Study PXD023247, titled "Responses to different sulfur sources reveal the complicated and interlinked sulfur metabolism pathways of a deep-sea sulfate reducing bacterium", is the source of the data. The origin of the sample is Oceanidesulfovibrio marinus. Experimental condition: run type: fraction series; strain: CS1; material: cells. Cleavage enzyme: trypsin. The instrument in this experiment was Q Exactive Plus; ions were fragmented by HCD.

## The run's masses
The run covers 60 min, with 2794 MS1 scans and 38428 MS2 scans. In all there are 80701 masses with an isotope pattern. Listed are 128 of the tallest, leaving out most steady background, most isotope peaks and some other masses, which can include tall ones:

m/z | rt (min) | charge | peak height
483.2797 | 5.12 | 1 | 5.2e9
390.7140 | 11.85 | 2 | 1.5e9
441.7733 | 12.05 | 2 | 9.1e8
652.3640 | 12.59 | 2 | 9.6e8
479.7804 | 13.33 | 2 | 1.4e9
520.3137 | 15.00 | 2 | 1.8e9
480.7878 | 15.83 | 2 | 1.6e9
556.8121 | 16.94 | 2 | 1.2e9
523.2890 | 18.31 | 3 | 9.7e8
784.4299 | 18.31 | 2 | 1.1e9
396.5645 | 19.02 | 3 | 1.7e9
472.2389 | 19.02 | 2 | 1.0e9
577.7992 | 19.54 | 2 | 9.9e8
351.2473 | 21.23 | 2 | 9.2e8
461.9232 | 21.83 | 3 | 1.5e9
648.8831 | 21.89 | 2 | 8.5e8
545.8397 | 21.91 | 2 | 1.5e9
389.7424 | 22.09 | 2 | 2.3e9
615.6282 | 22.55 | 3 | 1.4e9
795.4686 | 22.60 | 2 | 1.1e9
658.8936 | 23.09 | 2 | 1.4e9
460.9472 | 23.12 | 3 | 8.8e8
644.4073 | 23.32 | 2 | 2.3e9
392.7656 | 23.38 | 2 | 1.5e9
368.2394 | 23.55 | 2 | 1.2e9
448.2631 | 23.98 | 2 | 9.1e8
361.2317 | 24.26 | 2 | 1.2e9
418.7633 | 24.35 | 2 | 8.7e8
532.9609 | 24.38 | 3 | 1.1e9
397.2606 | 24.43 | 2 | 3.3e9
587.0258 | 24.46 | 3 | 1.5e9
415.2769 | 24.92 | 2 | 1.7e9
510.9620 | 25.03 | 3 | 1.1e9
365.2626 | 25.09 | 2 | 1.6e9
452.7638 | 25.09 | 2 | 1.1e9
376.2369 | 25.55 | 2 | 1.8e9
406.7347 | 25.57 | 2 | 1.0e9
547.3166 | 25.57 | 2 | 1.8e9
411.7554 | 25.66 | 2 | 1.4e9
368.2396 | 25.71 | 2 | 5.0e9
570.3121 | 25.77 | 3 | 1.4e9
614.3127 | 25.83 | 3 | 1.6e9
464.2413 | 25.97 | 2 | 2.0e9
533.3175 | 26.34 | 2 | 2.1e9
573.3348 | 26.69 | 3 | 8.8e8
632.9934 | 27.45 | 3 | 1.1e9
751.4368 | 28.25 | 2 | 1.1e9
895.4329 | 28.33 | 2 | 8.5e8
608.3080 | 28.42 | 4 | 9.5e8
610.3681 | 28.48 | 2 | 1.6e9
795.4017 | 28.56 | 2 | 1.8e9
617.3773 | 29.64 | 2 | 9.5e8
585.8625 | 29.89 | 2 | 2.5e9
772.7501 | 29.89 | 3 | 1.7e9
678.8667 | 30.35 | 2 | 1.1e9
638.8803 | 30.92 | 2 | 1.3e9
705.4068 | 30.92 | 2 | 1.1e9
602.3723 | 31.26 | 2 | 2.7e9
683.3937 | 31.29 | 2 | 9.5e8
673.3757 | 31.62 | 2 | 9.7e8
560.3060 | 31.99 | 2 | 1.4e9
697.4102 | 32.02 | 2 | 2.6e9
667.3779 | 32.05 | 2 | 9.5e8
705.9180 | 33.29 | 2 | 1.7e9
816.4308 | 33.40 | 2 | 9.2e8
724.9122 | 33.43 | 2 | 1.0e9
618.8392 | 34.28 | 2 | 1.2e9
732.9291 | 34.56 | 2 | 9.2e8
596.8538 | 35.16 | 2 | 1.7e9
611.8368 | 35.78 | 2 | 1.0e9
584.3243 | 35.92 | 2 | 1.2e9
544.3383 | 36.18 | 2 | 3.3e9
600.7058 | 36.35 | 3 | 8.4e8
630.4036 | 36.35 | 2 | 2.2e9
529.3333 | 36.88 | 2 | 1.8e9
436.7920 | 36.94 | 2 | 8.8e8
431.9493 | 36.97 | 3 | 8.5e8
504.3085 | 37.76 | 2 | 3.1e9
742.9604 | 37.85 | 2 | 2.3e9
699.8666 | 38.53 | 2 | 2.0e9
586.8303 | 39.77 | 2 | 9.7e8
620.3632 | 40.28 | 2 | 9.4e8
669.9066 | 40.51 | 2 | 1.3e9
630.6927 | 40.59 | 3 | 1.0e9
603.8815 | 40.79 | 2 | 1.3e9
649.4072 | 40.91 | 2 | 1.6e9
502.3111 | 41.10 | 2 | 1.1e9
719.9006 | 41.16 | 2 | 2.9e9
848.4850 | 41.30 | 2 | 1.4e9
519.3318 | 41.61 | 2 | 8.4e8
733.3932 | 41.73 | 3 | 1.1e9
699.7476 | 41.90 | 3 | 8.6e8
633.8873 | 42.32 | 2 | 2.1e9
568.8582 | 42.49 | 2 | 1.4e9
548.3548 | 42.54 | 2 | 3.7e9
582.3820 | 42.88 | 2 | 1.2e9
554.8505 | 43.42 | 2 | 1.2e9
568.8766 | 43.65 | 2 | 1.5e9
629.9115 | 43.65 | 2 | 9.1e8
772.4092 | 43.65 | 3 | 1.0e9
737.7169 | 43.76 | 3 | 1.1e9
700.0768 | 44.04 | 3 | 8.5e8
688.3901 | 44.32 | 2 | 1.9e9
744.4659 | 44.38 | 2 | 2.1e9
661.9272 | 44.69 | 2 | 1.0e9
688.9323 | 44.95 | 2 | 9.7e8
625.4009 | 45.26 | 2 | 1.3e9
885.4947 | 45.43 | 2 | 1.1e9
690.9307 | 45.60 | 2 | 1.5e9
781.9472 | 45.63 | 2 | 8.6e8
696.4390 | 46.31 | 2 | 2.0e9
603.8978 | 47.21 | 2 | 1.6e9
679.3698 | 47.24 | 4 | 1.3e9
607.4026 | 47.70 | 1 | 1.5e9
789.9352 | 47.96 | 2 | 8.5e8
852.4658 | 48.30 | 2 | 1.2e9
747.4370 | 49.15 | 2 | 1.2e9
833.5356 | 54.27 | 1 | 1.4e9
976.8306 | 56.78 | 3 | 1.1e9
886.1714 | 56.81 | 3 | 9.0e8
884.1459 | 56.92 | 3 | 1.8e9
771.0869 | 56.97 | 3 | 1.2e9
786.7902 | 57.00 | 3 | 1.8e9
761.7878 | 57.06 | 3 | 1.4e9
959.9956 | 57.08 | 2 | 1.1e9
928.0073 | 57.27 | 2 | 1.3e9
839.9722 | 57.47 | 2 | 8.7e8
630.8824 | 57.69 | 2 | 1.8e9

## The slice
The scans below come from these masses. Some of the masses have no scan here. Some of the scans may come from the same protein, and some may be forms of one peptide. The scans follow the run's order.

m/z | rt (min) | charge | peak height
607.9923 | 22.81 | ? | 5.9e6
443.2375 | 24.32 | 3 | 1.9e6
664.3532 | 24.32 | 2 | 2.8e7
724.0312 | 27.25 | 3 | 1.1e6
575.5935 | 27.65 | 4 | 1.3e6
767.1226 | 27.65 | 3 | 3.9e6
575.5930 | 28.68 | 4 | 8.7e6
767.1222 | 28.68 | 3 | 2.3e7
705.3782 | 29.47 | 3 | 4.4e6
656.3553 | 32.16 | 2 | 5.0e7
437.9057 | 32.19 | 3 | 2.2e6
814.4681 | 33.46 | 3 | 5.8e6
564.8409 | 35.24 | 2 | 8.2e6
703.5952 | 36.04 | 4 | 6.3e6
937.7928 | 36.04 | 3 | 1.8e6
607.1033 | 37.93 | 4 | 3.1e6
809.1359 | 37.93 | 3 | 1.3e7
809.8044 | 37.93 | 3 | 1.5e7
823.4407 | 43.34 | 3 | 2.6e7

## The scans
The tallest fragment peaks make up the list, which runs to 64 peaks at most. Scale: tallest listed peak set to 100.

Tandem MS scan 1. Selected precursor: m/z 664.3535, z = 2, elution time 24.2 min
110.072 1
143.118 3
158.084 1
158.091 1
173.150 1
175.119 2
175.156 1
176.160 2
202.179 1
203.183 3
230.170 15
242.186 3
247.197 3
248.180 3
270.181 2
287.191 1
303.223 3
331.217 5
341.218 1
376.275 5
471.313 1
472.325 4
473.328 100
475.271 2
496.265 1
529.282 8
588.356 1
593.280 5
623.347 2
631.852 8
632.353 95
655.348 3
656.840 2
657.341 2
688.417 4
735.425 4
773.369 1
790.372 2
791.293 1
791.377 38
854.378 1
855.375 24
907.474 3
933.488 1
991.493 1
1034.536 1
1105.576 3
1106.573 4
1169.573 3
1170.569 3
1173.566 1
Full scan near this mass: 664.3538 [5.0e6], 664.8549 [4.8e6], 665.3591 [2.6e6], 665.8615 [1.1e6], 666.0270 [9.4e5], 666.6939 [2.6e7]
Matched peaks: tag ion 230.170; a1 303.223; b1 331.217; y1 376.275; y2 473.328; b3-CH4SO 529.282; y3 588.356; b3 593.280; prec-CH4SO++ 632.353; prec-H2O++ 655.348; y4 735.425; b5-CH4SO 791.377; b5 855.375; y6-CH4SO 933.488
Rank 1: (tmt)-TM(ox)DFDPK(tmt)
P(correct): 0.99

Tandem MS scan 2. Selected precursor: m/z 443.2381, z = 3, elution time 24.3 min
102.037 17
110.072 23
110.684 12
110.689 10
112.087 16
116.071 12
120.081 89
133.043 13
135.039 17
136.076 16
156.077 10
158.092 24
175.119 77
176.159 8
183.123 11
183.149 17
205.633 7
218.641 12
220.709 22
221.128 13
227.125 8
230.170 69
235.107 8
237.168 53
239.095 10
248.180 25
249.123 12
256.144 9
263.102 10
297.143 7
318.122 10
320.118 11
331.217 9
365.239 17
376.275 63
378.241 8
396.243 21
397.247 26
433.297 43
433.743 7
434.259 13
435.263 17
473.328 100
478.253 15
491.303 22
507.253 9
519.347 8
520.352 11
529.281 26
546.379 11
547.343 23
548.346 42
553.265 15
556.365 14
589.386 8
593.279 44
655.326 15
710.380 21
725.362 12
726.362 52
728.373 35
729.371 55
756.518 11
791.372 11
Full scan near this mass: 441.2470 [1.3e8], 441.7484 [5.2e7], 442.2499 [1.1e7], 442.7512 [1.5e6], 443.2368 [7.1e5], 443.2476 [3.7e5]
The same neutral mass as scan 1, at another charge and at about the same time. Shared peaks include that scan's b1, b3, y1 and y2.
Matched peaks: Imm-F 120.081; tag ion 230.170; y2++ 237.168; b1 331.217; y1 376.275; y2 473.328; b2 478.253; b3-CH4SO 529.281; b3 593.279; b5-CH4SO 791.372
Rank 1: (tmt)-TM(ox)DFDPK(tmt)
P(correct): 0.95

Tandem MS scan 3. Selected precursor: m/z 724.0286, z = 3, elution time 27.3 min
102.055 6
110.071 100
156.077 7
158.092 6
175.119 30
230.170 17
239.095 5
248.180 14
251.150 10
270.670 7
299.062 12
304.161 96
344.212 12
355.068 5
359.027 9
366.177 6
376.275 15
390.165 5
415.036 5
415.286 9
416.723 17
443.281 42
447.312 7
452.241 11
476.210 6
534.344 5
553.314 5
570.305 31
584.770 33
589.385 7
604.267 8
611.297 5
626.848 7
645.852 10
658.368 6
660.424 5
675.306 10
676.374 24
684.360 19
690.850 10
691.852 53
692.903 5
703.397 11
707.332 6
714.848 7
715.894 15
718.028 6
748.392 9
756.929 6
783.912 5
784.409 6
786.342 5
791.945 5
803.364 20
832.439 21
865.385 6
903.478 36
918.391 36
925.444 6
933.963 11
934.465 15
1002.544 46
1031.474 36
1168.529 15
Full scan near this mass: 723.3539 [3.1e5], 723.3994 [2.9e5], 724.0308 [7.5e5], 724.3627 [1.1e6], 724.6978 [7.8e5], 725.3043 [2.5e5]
Matched peaks: Imm-E 102.055; Imm-H 110.071; y1-NH3 158.092; y1 175.119; tag ion 230.170; int. HL 251.150; y2 304.161; b1 344.212; int. HLD 366.177; int. PYE 390.165; a2 415.286; b2 443.281; y4 476.210; b8++ 570.305; y10++ 584.770; y5 604.267; b9++ 626.848; y6 675.306; b10++ 684.360; b4 703.397; prec-H2O+++ 718.028; b11++ 748.392; b12++ 783.912; b12++ iso1 784.409; y7-NH3 786.342; y7 803.364; b5 832.439; b6 903.478; y8 918.391; b15-NH3++ 925.444; b15++ 933.963; b15++ iso1 934.465; b7 1002.544; y9 1031.474; y10 1168.529
Rank 1: (tmt)-NVPYEAVHLDQAQGDER
P(correct): 0.99

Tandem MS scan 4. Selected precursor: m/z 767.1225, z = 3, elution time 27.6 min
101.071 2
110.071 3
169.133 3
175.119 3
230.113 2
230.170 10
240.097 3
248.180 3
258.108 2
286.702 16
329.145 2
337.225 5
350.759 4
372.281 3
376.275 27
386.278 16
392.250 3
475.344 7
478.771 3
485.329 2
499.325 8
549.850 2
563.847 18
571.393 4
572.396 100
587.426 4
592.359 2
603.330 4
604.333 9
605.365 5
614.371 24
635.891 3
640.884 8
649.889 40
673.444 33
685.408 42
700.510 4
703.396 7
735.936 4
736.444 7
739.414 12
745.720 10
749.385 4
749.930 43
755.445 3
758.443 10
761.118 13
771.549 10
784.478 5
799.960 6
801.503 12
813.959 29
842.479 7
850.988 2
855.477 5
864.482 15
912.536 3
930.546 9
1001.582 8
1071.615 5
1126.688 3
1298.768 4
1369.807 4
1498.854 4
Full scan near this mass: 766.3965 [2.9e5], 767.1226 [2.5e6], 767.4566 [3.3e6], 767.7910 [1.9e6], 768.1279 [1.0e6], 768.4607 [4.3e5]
Matched peaks: Imm-Q 101.071; int. QT 230.113; tag ion 230.170; int. EQ-H2O 240.097; int. EQ 258.108; y3++ 286.702; int. AEQ 329.145; y4++ 337.225; b2++ 350.759; y1 376.275; b3++ 386.278; y5-H2O++ 392.250; y2 475.344; b5++ 499.325; b6++ 563.847; y3 572.396; b1 587.426; b7-H2O++ 605.365; b7++ 614.371; b8-H2O++ 640.884; b8++ 649.889; y4 673.444; b9++ 685.408; b2 700.510; b10++ 749.930; prec-H2O+++ 761.118; b3 771.549; y5-NH3 784.478; y5 801.503; b11++ 813.959; b12-H2O++ 855.477; b12++ 864.482; y6-H2O 912.536; y6 930.546; y7 1001.582; b6 1126.688; b8 1298.768; b9 1369.807; b10 1498.854
Rank 1: (tmt)-K(tmt)LAPEETAAEQTPVK(tmt)
P(correct): 0.99

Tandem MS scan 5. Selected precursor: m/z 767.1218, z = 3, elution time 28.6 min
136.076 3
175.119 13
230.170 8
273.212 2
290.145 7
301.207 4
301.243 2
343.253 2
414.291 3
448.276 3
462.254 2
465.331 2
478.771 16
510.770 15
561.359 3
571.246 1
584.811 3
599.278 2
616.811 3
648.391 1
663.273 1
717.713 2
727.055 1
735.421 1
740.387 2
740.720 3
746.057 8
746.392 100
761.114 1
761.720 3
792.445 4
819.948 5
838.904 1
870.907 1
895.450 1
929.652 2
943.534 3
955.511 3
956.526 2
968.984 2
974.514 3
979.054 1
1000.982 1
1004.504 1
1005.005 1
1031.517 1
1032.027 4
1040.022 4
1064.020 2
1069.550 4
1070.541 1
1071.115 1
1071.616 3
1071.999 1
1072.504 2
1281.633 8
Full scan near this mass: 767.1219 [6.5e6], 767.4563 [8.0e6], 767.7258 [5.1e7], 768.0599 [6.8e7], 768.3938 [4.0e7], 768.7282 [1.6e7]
Matched peaks: tag ion 230.170; b1 343.253; b2 414.291; y4++ 465.331; prec-H2O+++ 761.114; y4 929.652; y13++ 943.534; y14++ 979.054
Rank 1: (tmt)-LAPEETAAEQTPVK(tmt)K(tmt)
P(correct): 0.60
Probable co-eluting peptide: (tmt)-AFISSGYNPDK(tmt)PM(ox)EDR (3+), giving y1 175.119; y2 290.145; b2 448.276; b3 561.359; b4 648.391; y5 663.273; b5 735.421; b6 792.445; b7 955.511; b8 1069.550; b10 1281.633

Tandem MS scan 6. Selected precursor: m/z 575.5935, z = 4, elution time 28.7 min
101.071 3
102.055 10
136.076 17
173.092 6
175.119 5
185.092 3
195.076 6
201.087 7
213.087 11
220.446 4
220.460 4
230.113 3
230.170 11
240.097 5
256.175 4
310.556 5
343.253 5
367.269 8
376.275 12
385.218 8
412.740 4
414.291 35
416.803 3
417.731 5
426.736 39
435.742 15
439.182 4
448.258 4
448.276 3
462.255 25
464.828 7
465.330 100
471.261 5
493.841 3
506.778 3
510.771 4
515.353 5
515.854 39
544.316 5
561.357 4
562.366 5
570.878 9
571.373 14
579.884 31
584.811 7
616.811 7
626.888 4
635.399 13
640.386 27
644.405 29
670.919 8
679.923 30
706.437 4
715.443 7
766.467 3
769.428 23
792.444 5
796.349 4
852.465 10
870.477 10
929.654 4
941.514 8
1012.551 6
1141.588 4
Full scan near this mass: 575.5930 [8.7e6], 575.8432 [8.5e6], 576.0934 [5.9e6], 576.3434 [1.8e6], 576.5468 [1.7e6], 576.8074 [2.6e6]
Matched peaks: Imm-Q 101.071; Imm-E 102.055; int. TA 173.092; int. AE 201.087; int. QT 230.113; tag ion 230.170; y4+++ 310.556; b1 343.253; y2++ 367.269; y1 376.275; b2 414.291; y3++ 416.803; y4++ 465.330; y5++ 515.854; y6-H2O++ 570.878; y6-NH3++ 571.373; y6++ 579.884; y7-H2O++ 635.399; b4 640.386; y7++ 644.405; y8-H2O++ 670.919; y8++ 679.923; y9-H2O++ 706.437; y9++ 715.443; b5 769.428; b6-H2O 852.465; b6 870.477; y4 929.654; b7 941.514; b8 1012.551; b9 1141.588
Rank 1: (tmt)-LAPEETAAEQTPVK(tmt)K(tmt)
P(correct): 0.99

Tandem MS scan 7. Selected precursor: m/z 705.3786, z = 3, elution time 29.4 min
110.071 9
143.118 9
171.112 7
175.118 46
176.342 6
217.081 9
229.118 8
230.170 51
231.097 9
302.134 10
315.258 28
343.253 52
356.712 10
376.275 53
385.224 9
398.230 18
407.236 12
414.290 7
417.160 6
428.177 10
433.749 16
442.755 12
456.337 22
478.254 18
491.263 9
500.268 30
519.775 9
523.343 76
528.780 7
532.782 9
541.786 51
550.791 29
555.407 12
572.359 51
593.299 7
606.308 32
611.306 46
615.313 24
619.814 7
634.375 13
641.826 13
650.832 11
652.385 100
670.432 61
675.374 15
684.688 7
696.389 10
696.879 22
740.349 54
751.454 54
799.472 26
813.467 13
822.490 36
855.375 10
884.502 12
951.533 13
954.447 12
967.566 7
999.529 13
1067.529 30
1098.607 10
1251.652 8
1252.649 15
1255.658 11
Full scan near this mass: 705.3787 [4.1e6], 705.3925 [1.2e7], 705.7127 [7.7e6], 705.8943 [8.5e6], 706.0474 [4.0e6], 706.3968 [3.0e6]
Matched peaks: no ion series assigned
Rank 1: no reliable match
Some peaks fit a peptide that may have been co-isolated: (tmt)-ILVDEPAMHR (2+), giving y1 175.118; b2 456.337; b3 555.407; y5 611.306; b4 670.432; y6 740.349; b5 799.472; y7 855.375; y8 954.447; b7 967.566; y9 1067.529; b8 1098.607

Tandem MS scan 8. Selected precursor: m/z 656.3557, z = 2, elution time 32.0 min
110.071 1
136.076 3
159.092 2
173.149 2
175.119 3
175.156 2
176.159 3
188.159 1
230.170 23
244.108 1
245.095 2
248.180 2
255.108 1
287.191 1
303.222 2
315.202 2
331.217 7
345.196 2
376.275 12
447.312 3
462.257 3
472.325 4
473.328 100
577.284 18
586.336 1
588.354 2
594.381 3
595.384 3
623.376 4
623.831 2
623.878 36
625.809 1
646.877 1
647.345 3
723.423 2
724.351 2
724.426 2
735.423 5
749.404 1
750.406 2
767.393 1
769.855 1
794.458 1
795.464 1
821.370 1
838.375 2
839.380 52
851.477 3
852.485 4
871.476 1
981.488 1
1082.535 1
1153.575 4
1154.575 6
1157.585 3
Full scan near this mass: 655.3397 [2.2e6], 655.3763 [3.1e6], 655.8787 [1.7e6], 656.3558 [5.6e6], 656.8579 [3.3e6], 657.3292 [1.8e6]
Against scan 1, the neutral mass is about 16.00 Da lighter. Shared peaks include that scan's b1, y1, y2, y3 and y4. Moved by the same mass: scan 1's b3 to 577.284, b5 to 839.380.
Matched peaks: tag ion 230.170; a1 303.222; b1 331.217; y1 376.275; b2 462.257; y2 473.328; b3 577.284; y3 588.354; prec-H2O++ 647.345; b4 724.351; y4 735.423; b5-H2O 821.370; b5 839.380; y6 981.488
Rank 1: (tmt)-TMDFDPK(tmt)
P(correct): 0.99

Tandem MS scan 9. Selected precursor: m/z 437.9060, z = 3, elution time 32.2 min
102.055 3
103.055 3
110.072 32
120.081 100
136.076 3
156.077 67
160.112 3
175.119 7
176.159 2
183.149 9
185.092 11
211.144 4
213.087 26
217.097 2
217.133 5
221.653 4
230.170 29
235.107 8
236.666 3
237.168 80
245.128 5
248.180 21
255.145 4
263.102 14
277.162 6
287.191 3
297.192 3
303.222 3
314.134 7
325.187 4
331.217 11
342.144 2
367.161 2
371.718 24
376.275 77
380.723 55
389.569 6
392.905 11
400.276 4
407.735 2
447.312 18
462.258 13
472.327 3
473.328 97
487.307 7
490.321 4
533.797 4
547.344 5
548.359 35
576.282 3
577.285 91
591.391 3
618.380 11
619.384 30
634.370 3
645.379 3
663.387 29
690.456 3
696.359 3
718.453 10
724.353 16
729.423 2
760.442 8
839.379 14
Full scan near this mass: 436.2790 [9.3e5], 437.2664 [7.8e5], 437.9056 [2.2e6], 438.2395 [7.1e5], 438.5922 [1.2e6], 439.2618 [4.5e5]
Same neutral mass as scan 8, at another charge and at about the same time. Recurring here: scan 8's b1, b2, b3, b4, b5, y1 and y2.
Matched peaks: Imm-F 120.081; int. DP-CO 185.092; int. DP 213.087; tag ion 230.170; int. DF-CO 235.107; y2++ 237.168; int. DF 263.102; a1 303.222; b1 331.217; y1 376.275; b2 462.258; y2 473.328; b3 577.285; a4 696.359; b4 724.353; b5 839.379
Rank 1: (tmt)-TMDFDPK(tmt)
P(correct): 0.98

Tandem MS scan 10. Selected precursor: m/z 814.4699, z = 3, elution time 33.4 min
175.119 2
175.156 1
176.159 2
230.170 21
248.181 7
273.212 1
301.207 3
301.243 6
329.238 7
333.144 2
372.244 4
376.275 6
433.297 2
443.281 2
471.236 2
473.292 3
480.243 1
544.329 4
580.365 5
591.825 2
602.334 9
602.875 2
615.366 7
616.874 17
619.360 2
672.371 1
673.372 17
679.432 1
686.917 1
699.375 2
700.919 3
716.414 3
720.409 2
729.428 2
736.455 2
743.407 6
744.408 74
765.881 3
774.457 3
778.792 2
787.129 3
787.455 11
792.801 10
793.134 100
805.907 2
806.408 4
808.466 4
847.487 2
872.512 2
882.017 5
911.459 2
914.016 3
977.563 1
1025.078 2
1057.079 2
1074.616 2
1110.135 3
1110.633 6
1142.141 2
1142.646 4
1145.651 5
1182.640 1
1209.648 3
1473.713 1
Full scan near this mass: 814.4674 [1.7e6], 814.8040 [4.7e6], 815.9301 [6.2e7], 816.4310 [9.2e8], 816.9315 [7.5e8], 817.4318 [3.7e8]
Matched peaks: tag ion 230.170; a1 301.243; b1 329.238; y1 376.275; b2 443.281; b3 544.329; y3 580.365; b4 615.366; b7++ 616.874; y4 679.432; b9++ 700.919; b10++ 729.428; prec-CH4SO+++ 793.134; b12++ 808.466; y13-CH4SO++ 882.017; y13++ 914.016; y8-CH4SO 977.563; y16-CH4SO++ 1025.078; y16++ 1057.079; y10-CH4SO 1145.651; y10 1209.648
Rank 1: (tmt)-VNTAPYK(tmt)PAGGTM(ox)VGFK(tmt)
P(correct): 0.99

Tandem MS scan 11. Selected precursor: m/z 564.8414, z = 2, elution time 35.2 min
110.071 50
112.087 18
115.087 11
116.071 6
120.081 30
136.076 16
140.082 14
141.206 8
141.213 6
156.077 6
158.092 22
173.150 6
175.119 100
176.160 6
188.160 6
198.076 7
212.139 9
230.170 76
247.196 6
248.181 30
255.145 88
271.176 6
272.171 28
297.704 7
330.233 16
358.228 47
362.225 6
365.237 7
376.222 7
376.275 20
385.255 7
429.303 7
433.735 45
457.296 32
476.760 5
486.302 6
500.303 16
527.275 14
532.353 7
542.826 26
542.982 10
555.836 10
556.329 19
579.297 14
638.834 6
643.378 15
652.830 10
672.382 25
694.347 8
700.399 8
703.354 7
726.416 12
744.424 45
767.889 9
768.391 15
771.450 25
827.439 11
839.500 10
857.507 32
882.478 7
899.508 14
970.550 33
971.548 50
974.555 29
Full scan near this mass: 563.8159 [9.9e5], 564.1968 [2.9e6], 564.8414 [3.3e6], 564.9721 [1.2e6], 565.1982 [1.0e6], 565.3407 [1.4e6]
Matched peaks: Imm-R-NH3 112.087; y1-NH3 158.092; y1 175.119; tag ion 230.170; y2-NH3 255.145; y2 272.171; a1 330.233; b1 358.228; y3 385.255; a2 429.303; b2 457.296; y4 486.302; prec-H2O++ 555.836; prec-NH3++ 556.329; b3 643.378; y5 672.382; b4-H2O 726.416; b4 744.424; y6 771.450; b5-H2O 839.500; b5 857.507
Rank 1: (tmt)-QVWTLPR
P(correct): 0.99

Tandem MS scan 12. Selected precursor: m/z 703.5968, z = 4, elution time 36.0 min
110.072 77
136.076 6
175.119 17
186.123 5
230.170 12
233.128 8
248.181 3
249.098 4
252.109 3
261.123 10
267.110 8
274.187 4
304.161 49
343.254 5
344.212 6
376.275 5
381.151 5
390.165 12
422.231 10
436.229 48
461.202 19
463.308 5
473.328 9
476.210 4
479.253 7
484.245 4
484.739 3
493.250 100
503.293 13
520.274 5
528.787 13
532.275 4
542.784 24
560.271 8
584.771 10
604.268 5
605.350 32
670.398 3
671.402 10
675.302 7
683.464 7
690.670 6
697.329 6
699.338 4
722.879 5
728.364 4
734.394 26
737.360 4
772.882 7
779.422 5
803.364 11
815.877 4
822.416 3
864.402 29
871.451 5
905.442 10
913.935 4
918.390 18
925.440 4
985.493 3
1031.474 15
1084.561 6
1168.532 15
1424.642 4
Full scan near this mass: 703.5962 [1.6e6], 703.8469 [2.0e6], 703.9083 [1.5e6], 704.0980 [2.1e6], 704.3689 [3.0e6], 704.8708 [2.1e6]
Compared with scan 3, the neutral mass is about 641.29 Da heavier. Recurring here: scan 3's y4, y5, y6, y7, y8, y9, y10 and y10++. Moved by the same mass: scan 3's b1 to 985.493 (b6 here), b2 to 1084.561 (b7 here).
Matched peaks: Imm-H 110.072; Imm-Y 136.076; y1 175.119; tag ion 230.170; int. PY-CO 233.128; int. EH-H2O 249.098; int. HN 252.109; int. PY 261.123; int. EH 267.110; y2 304.161; int. EHN 381.151; int. PYE 390.165; b5++ 436.229; int. PYEA 461.202; y4 476.210; b6-H2O++ 484.245; b6-NH3++ 484.739; b6++ 493.250; b7++ 542.784; int. PYEAV 560.271; y10++ 584.771; y5 604.268; b3 605.350; y6 675.302; int. PYEAVH 697.329; prec-NH3++++ 699.338; b10-H2O++ 728.364; b4 734.394; b10++ 737.360; b11++ 772.882; y7 803.364; y14++ 815.877; b12++ 822.416; y15++ 864.402; b5 871.451; y16++ 913.935; y8 918.390; b6 985.493; y9 1031.474; b7 1084.561; y10 1168.532
Rank 1: (tmt)-FLDEHNVPYEAVHLDQAQGDER
P(correct): 0.98

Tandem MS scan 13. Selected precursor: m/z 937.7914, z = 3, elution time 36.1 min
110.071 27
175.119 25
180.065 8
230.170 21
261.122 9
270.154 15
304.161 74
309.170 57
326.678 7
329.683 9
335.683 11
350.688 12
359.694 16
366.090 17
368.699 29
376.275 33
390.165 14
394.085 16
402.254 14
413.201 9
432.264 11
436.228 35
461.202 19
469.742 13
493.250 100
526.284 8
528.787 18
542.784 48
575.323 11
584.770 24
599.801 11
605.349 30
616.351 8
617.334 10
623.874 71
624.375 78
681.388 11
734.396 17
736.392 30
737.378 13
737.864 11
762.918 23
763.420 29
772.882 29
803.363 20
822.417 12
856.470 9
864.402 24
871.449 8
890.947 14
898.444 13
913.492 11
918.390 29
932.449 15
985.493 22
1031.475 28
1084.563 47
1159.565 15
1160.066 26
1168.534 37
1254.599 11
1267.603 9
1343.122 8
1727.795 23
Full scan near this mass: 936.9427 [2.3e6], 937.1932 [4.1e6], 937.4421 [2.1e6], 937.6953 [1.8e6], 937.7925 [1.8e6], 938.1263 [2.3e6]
Same neutral mass as scan 12, at another charge and at about the same time. Shared peaks include scan 12's y1, y2, y7, y8, y9, y10, y10++ and y15++.
Matched peaks: Imm-H 110.071; y1 175.119; tag ion 230.170; int. PY 261.122; y2 304.161; int. PYE 390.165; b5++ 436.228; int. PYEA 461.202; b6++ 493.250; b7++ 542.784; y10++ 584.770; b3 605.349; b4 734.396; b11++ 772.882; y7 803.363; b12++ 822.417; y15++ 864.402; b5 871.449; b13++ 890.947; y8 918.390; b6 985.493; y9 1031.475; b7 1084.563; b18-H2O++ 1159.565; b18-NH3++ 1160.066; y10 1168.534; b20++ 1254.599; y11 1267.603; y15 1727.795
Rank 1: (tmt)-FLDEHNVPYEAVHLDQAQGDER
P(correct): 0.99

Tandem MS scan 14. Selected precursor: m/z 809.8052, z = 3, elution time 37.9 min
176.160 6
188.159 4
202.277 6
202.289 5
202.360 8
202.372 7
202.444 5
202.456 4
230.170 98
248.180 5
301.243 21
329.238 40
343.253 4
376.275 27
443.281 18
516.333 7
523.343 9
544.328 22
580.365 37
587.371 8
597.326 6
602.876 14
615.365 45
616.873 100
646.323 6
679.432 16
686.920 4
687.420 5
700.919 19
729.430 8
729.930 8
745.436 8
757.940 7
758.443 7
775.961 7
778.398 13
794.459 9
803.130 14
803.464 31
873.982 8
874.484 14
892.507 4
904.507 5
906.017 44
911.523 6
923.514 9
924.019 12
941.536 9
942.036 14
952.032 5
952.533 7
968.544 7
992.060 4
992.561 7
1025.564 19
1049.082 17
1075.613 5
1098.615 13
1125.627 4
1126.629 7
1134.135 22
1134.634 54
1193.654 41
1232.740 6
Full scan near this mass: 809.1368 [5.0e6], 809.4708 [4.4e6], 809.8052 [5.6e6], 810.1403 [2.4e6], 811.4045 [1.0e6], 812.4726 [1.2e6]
Matched peaks: tag ion 230.170; a1 301.243; b1 329.238; y1 376.275; b2 443.281; a3 516.333; y2 523.343; b3 544.328; y3 580.365; a4 587.371; y10++ 597.326; b4 615.365; b7++ 616.873; y4 679.432; b9++ 700.919; b10++ 729.430; b10++ iso1 729.930; b11++ 757.940; b11++ iso1 758.443; y11++ 775.961; prec-H2O+++ 803.130; prec-NH3+++ 803.464; b13++ 873.982; b13++ iso1 874.484; y13++ 906.017; y6 911.523; b14++ 923.514; b14++ iso1 924.019; y14++ 941.536; y14++ iso1 942.036; b15++ 952.032; b15++ iso1 952.533; y7 968.544; y15++ 992.060; y15++ iso1 992.561; y8 1025.564; y16++ 1049.082; y10 1193.654; b7 1232.740
Rank 1: (tmt)-VNTAPYK(tmt)PAGGTMVGFK(tmt) at M+2
P(correct): 0.99

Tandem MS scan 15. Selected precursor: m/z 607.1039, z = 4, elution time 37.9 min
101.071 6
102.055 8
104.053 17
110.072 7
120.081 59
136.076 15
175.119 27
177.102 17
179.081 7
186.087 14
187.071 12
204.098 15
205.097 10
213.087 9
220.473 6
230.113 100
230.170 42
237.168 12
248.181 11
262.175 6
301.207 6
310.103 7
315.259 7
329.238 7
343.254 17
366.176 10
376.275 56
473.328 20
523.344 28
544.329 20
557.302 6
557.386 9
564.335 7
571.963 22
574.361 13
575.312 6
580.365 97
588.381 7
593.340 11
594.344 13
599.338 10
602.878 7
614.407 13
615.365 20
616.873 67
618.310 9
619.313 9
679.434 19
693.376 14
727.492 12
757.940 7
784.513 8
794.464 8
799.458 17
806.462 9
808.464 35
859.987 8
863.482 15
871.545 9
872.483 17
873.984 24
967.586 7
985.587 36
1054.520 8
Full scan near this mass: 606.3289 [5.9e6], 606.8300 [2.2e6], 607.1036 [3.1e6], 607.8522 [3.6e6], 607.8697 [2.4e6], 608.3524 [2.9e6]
Against scan 10, this peptide measures about 16.00 Da lighter. Recurring here: scan 10's b1, b3, b4, b7++, b12++, y1, y3 and y4.
Matched peaks: Imm-M 104.053; Imm-F 120.081; Imm-Y 136.076; int. GF-CO 177.102; int. AGG 186.087; int. GF 205.097; tag ion 230.170; y2++ 262.175; b1 329.238; y1 376.275; y2 523.344; b3 544.329; y3 580.365; b4 615.365; b7++ 616.873; y4 679.434; b11++ 757.940; b12-H2O++ 799.458; b12++ 808.464; b13++ 873.984
Rank 1: (tmt)-VNTAPYK(tmt)PAGGTMVGFK(tmt)
P(correct): 0.99

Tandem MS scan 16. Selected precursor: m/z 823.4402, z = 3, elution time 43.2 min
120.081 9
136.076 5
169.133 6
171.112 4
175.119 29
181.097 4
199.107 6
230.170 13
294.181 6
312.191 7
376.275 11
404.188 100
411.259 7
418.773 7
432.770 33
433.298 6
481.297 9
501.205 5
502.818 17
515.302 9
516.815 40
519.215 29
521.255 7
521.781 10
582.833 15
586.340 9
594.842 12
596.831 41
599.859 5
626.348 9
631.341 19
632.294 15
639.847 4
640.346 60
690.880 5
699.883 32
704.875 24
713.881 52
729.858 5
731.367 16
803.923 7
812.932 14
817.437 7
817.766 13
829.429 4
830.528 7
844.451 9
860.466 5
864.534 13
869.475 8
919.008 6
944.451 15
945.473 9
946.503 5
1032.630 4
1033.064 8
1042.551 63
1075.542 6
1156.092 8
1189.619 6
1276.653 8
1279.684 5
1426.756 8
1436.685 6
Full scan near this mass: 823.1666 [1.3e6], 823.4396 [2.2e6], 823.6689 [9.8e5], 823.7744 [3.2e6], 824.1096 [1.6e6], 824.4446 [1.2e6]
Matched peaks: Imm-F 120.081; Imm-Y 136.076; int. PT-CO 171.112; y1 175.119; int. PT-H2O 181.097; int. PT 199.107; tag ion 230.170; int. PTI-H2O 294.181; int. PTI 312.191; y4 404.188; int. PTIV 411.259; b3++ 432.770; b4++ 481.297; y5-H2O 501.205; b5++ 516.815; y5 519.215; y10++ 521.781; b6++ 596.831; b7-H2O++ 631.341; y6 632.294; b7++ 640.346; b8-H2O++ 704.875; b8++ 713.881; y7 731.367; b10-H2O++ 803.923; b10++ 812.932; prec-H2O+++ 817.437; prec-NH3+++ 817.766; y8 844.451; b11-H2O++ 860.466; b3 864.534; b11++ 869.475; b12++ 919.008; b5 1032.630; b14++ 1033.064; y10 1042.551; y11 1189.619; y12 1276.653; b7 1279.684; b8 1426.756; y13 1436.685
Rank 1: (tmt)-K(tmt)YNPAC(cam)SFPTIVLN(deam)GGDR
P(correct): 0.99

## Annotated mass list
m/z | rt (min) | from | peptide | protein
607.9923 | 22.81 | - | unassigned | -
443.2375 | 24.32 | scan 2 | (tmt)-TM(ox)DFDPK(tmt) | PEGA domain-containing protein (A0ABX6NKT9)
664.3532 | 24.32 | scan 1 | (tmt)-TM(ox)DFDPK(tmt) | PEGA domain-containing protein (A0ABX6NKT9)
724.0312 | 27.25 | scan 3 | (tmt)-NVPYEAVHLDQAQGDER | Glutaredoxin family protein (A0A6P1ZF32)
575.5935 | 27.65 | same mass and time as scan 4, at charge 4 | (tmt)-K(tmt)LAPEETAAEQTPVK(tmt) | PEGA domain-containing protein (A0ABX6NKT9)
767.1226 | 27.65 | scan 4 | (tmt)-K(tmt)LAPEETAAEQTPVK(tmt) | PEGA domain-containing protein (A0ABX6NKT9)
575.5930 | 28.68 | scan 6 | (tmt)-LAPEETAAEQTPVK(tmt)K(tmt) | PEGA domain-containing protein (A0ABX6NKT9)
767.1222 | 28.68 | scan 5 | (tmt)-LAPEETAAEQTPVK(tmt)K(tmt) (uncertain) | PEGA domain-containing protein (A0ABX6NKT9), if the peptide is right
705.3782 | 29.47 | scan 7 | unassigned | -
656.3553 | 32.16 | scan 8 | (tmt)-TMDFDPK(tmt) | PEGA domain-containing protein (A0ABX6NKT9)
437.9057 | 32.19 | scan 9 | (tmt)-TMDFDPK(tmt) | PEGA domain-containing protein (A0ABX6NKT9)
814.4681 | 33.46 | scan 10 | (tmt)-VNTAPYK(tmt)PAGGTM(ox)VGFK(tmt) | PEGA domain-containing protein (A0ABX6NKT9)
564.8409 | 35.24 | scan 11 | (tmt)-QVWTLPR | mdoH
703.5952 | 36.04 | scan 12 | (tmt)-FLDEHNVPYEAVHLDQAQGDER | Glutaredoxin family protein (A0A6P1ZF32)
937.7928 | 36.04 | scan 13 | (tmt)-FLDEHNVPYEAVHLDQAQGDER | Glutaredoxin family protein (A0A6P1ZF32)
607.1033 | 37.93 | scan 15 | (tmt)-VNTAPYK(tmt)PAGGTMVGFK(tmt) | PEGA domain-containing protein (A0ABX6NKT9)
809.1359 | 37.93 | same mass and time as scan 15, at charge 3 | (tmt)-VNTAPYK(tmt)PAGGTMVGFK(tmt) | PEGA domain-containing protein (A0ABX6NKT9)
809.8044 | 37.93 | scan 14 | (tmt)-VNTAPYK(tmt)PAGGTMVGFK(tmt) at M+2 | PEGA domain-containing protein (A0ABX6NKT9)
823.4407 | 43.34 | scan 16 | (tmt)-K(tmt)YNPAC(cam)SFPTIVLN(deam)GGDR | Glutaredoxin family protein (A0A6P1ZF32)

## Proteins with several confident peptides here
- Scans 1, 2, 4, 6, 8, 9, 10, 14 and 15: 4 peptides of PEGA domain-containing protein (E8L03_03875, A0ABX6NKT9). These scans cover residues 125-140, 193-199 and 293-309 of its 327 residues. Scan 5 may belong here too.
- Scans 3, 12, 13 and 16: 3 peptides of Glutaredoxin family protein (DQK91_14915, A0A6P1ZF32). These scans cover residues 29-50 and 59-76 of its 92 residues.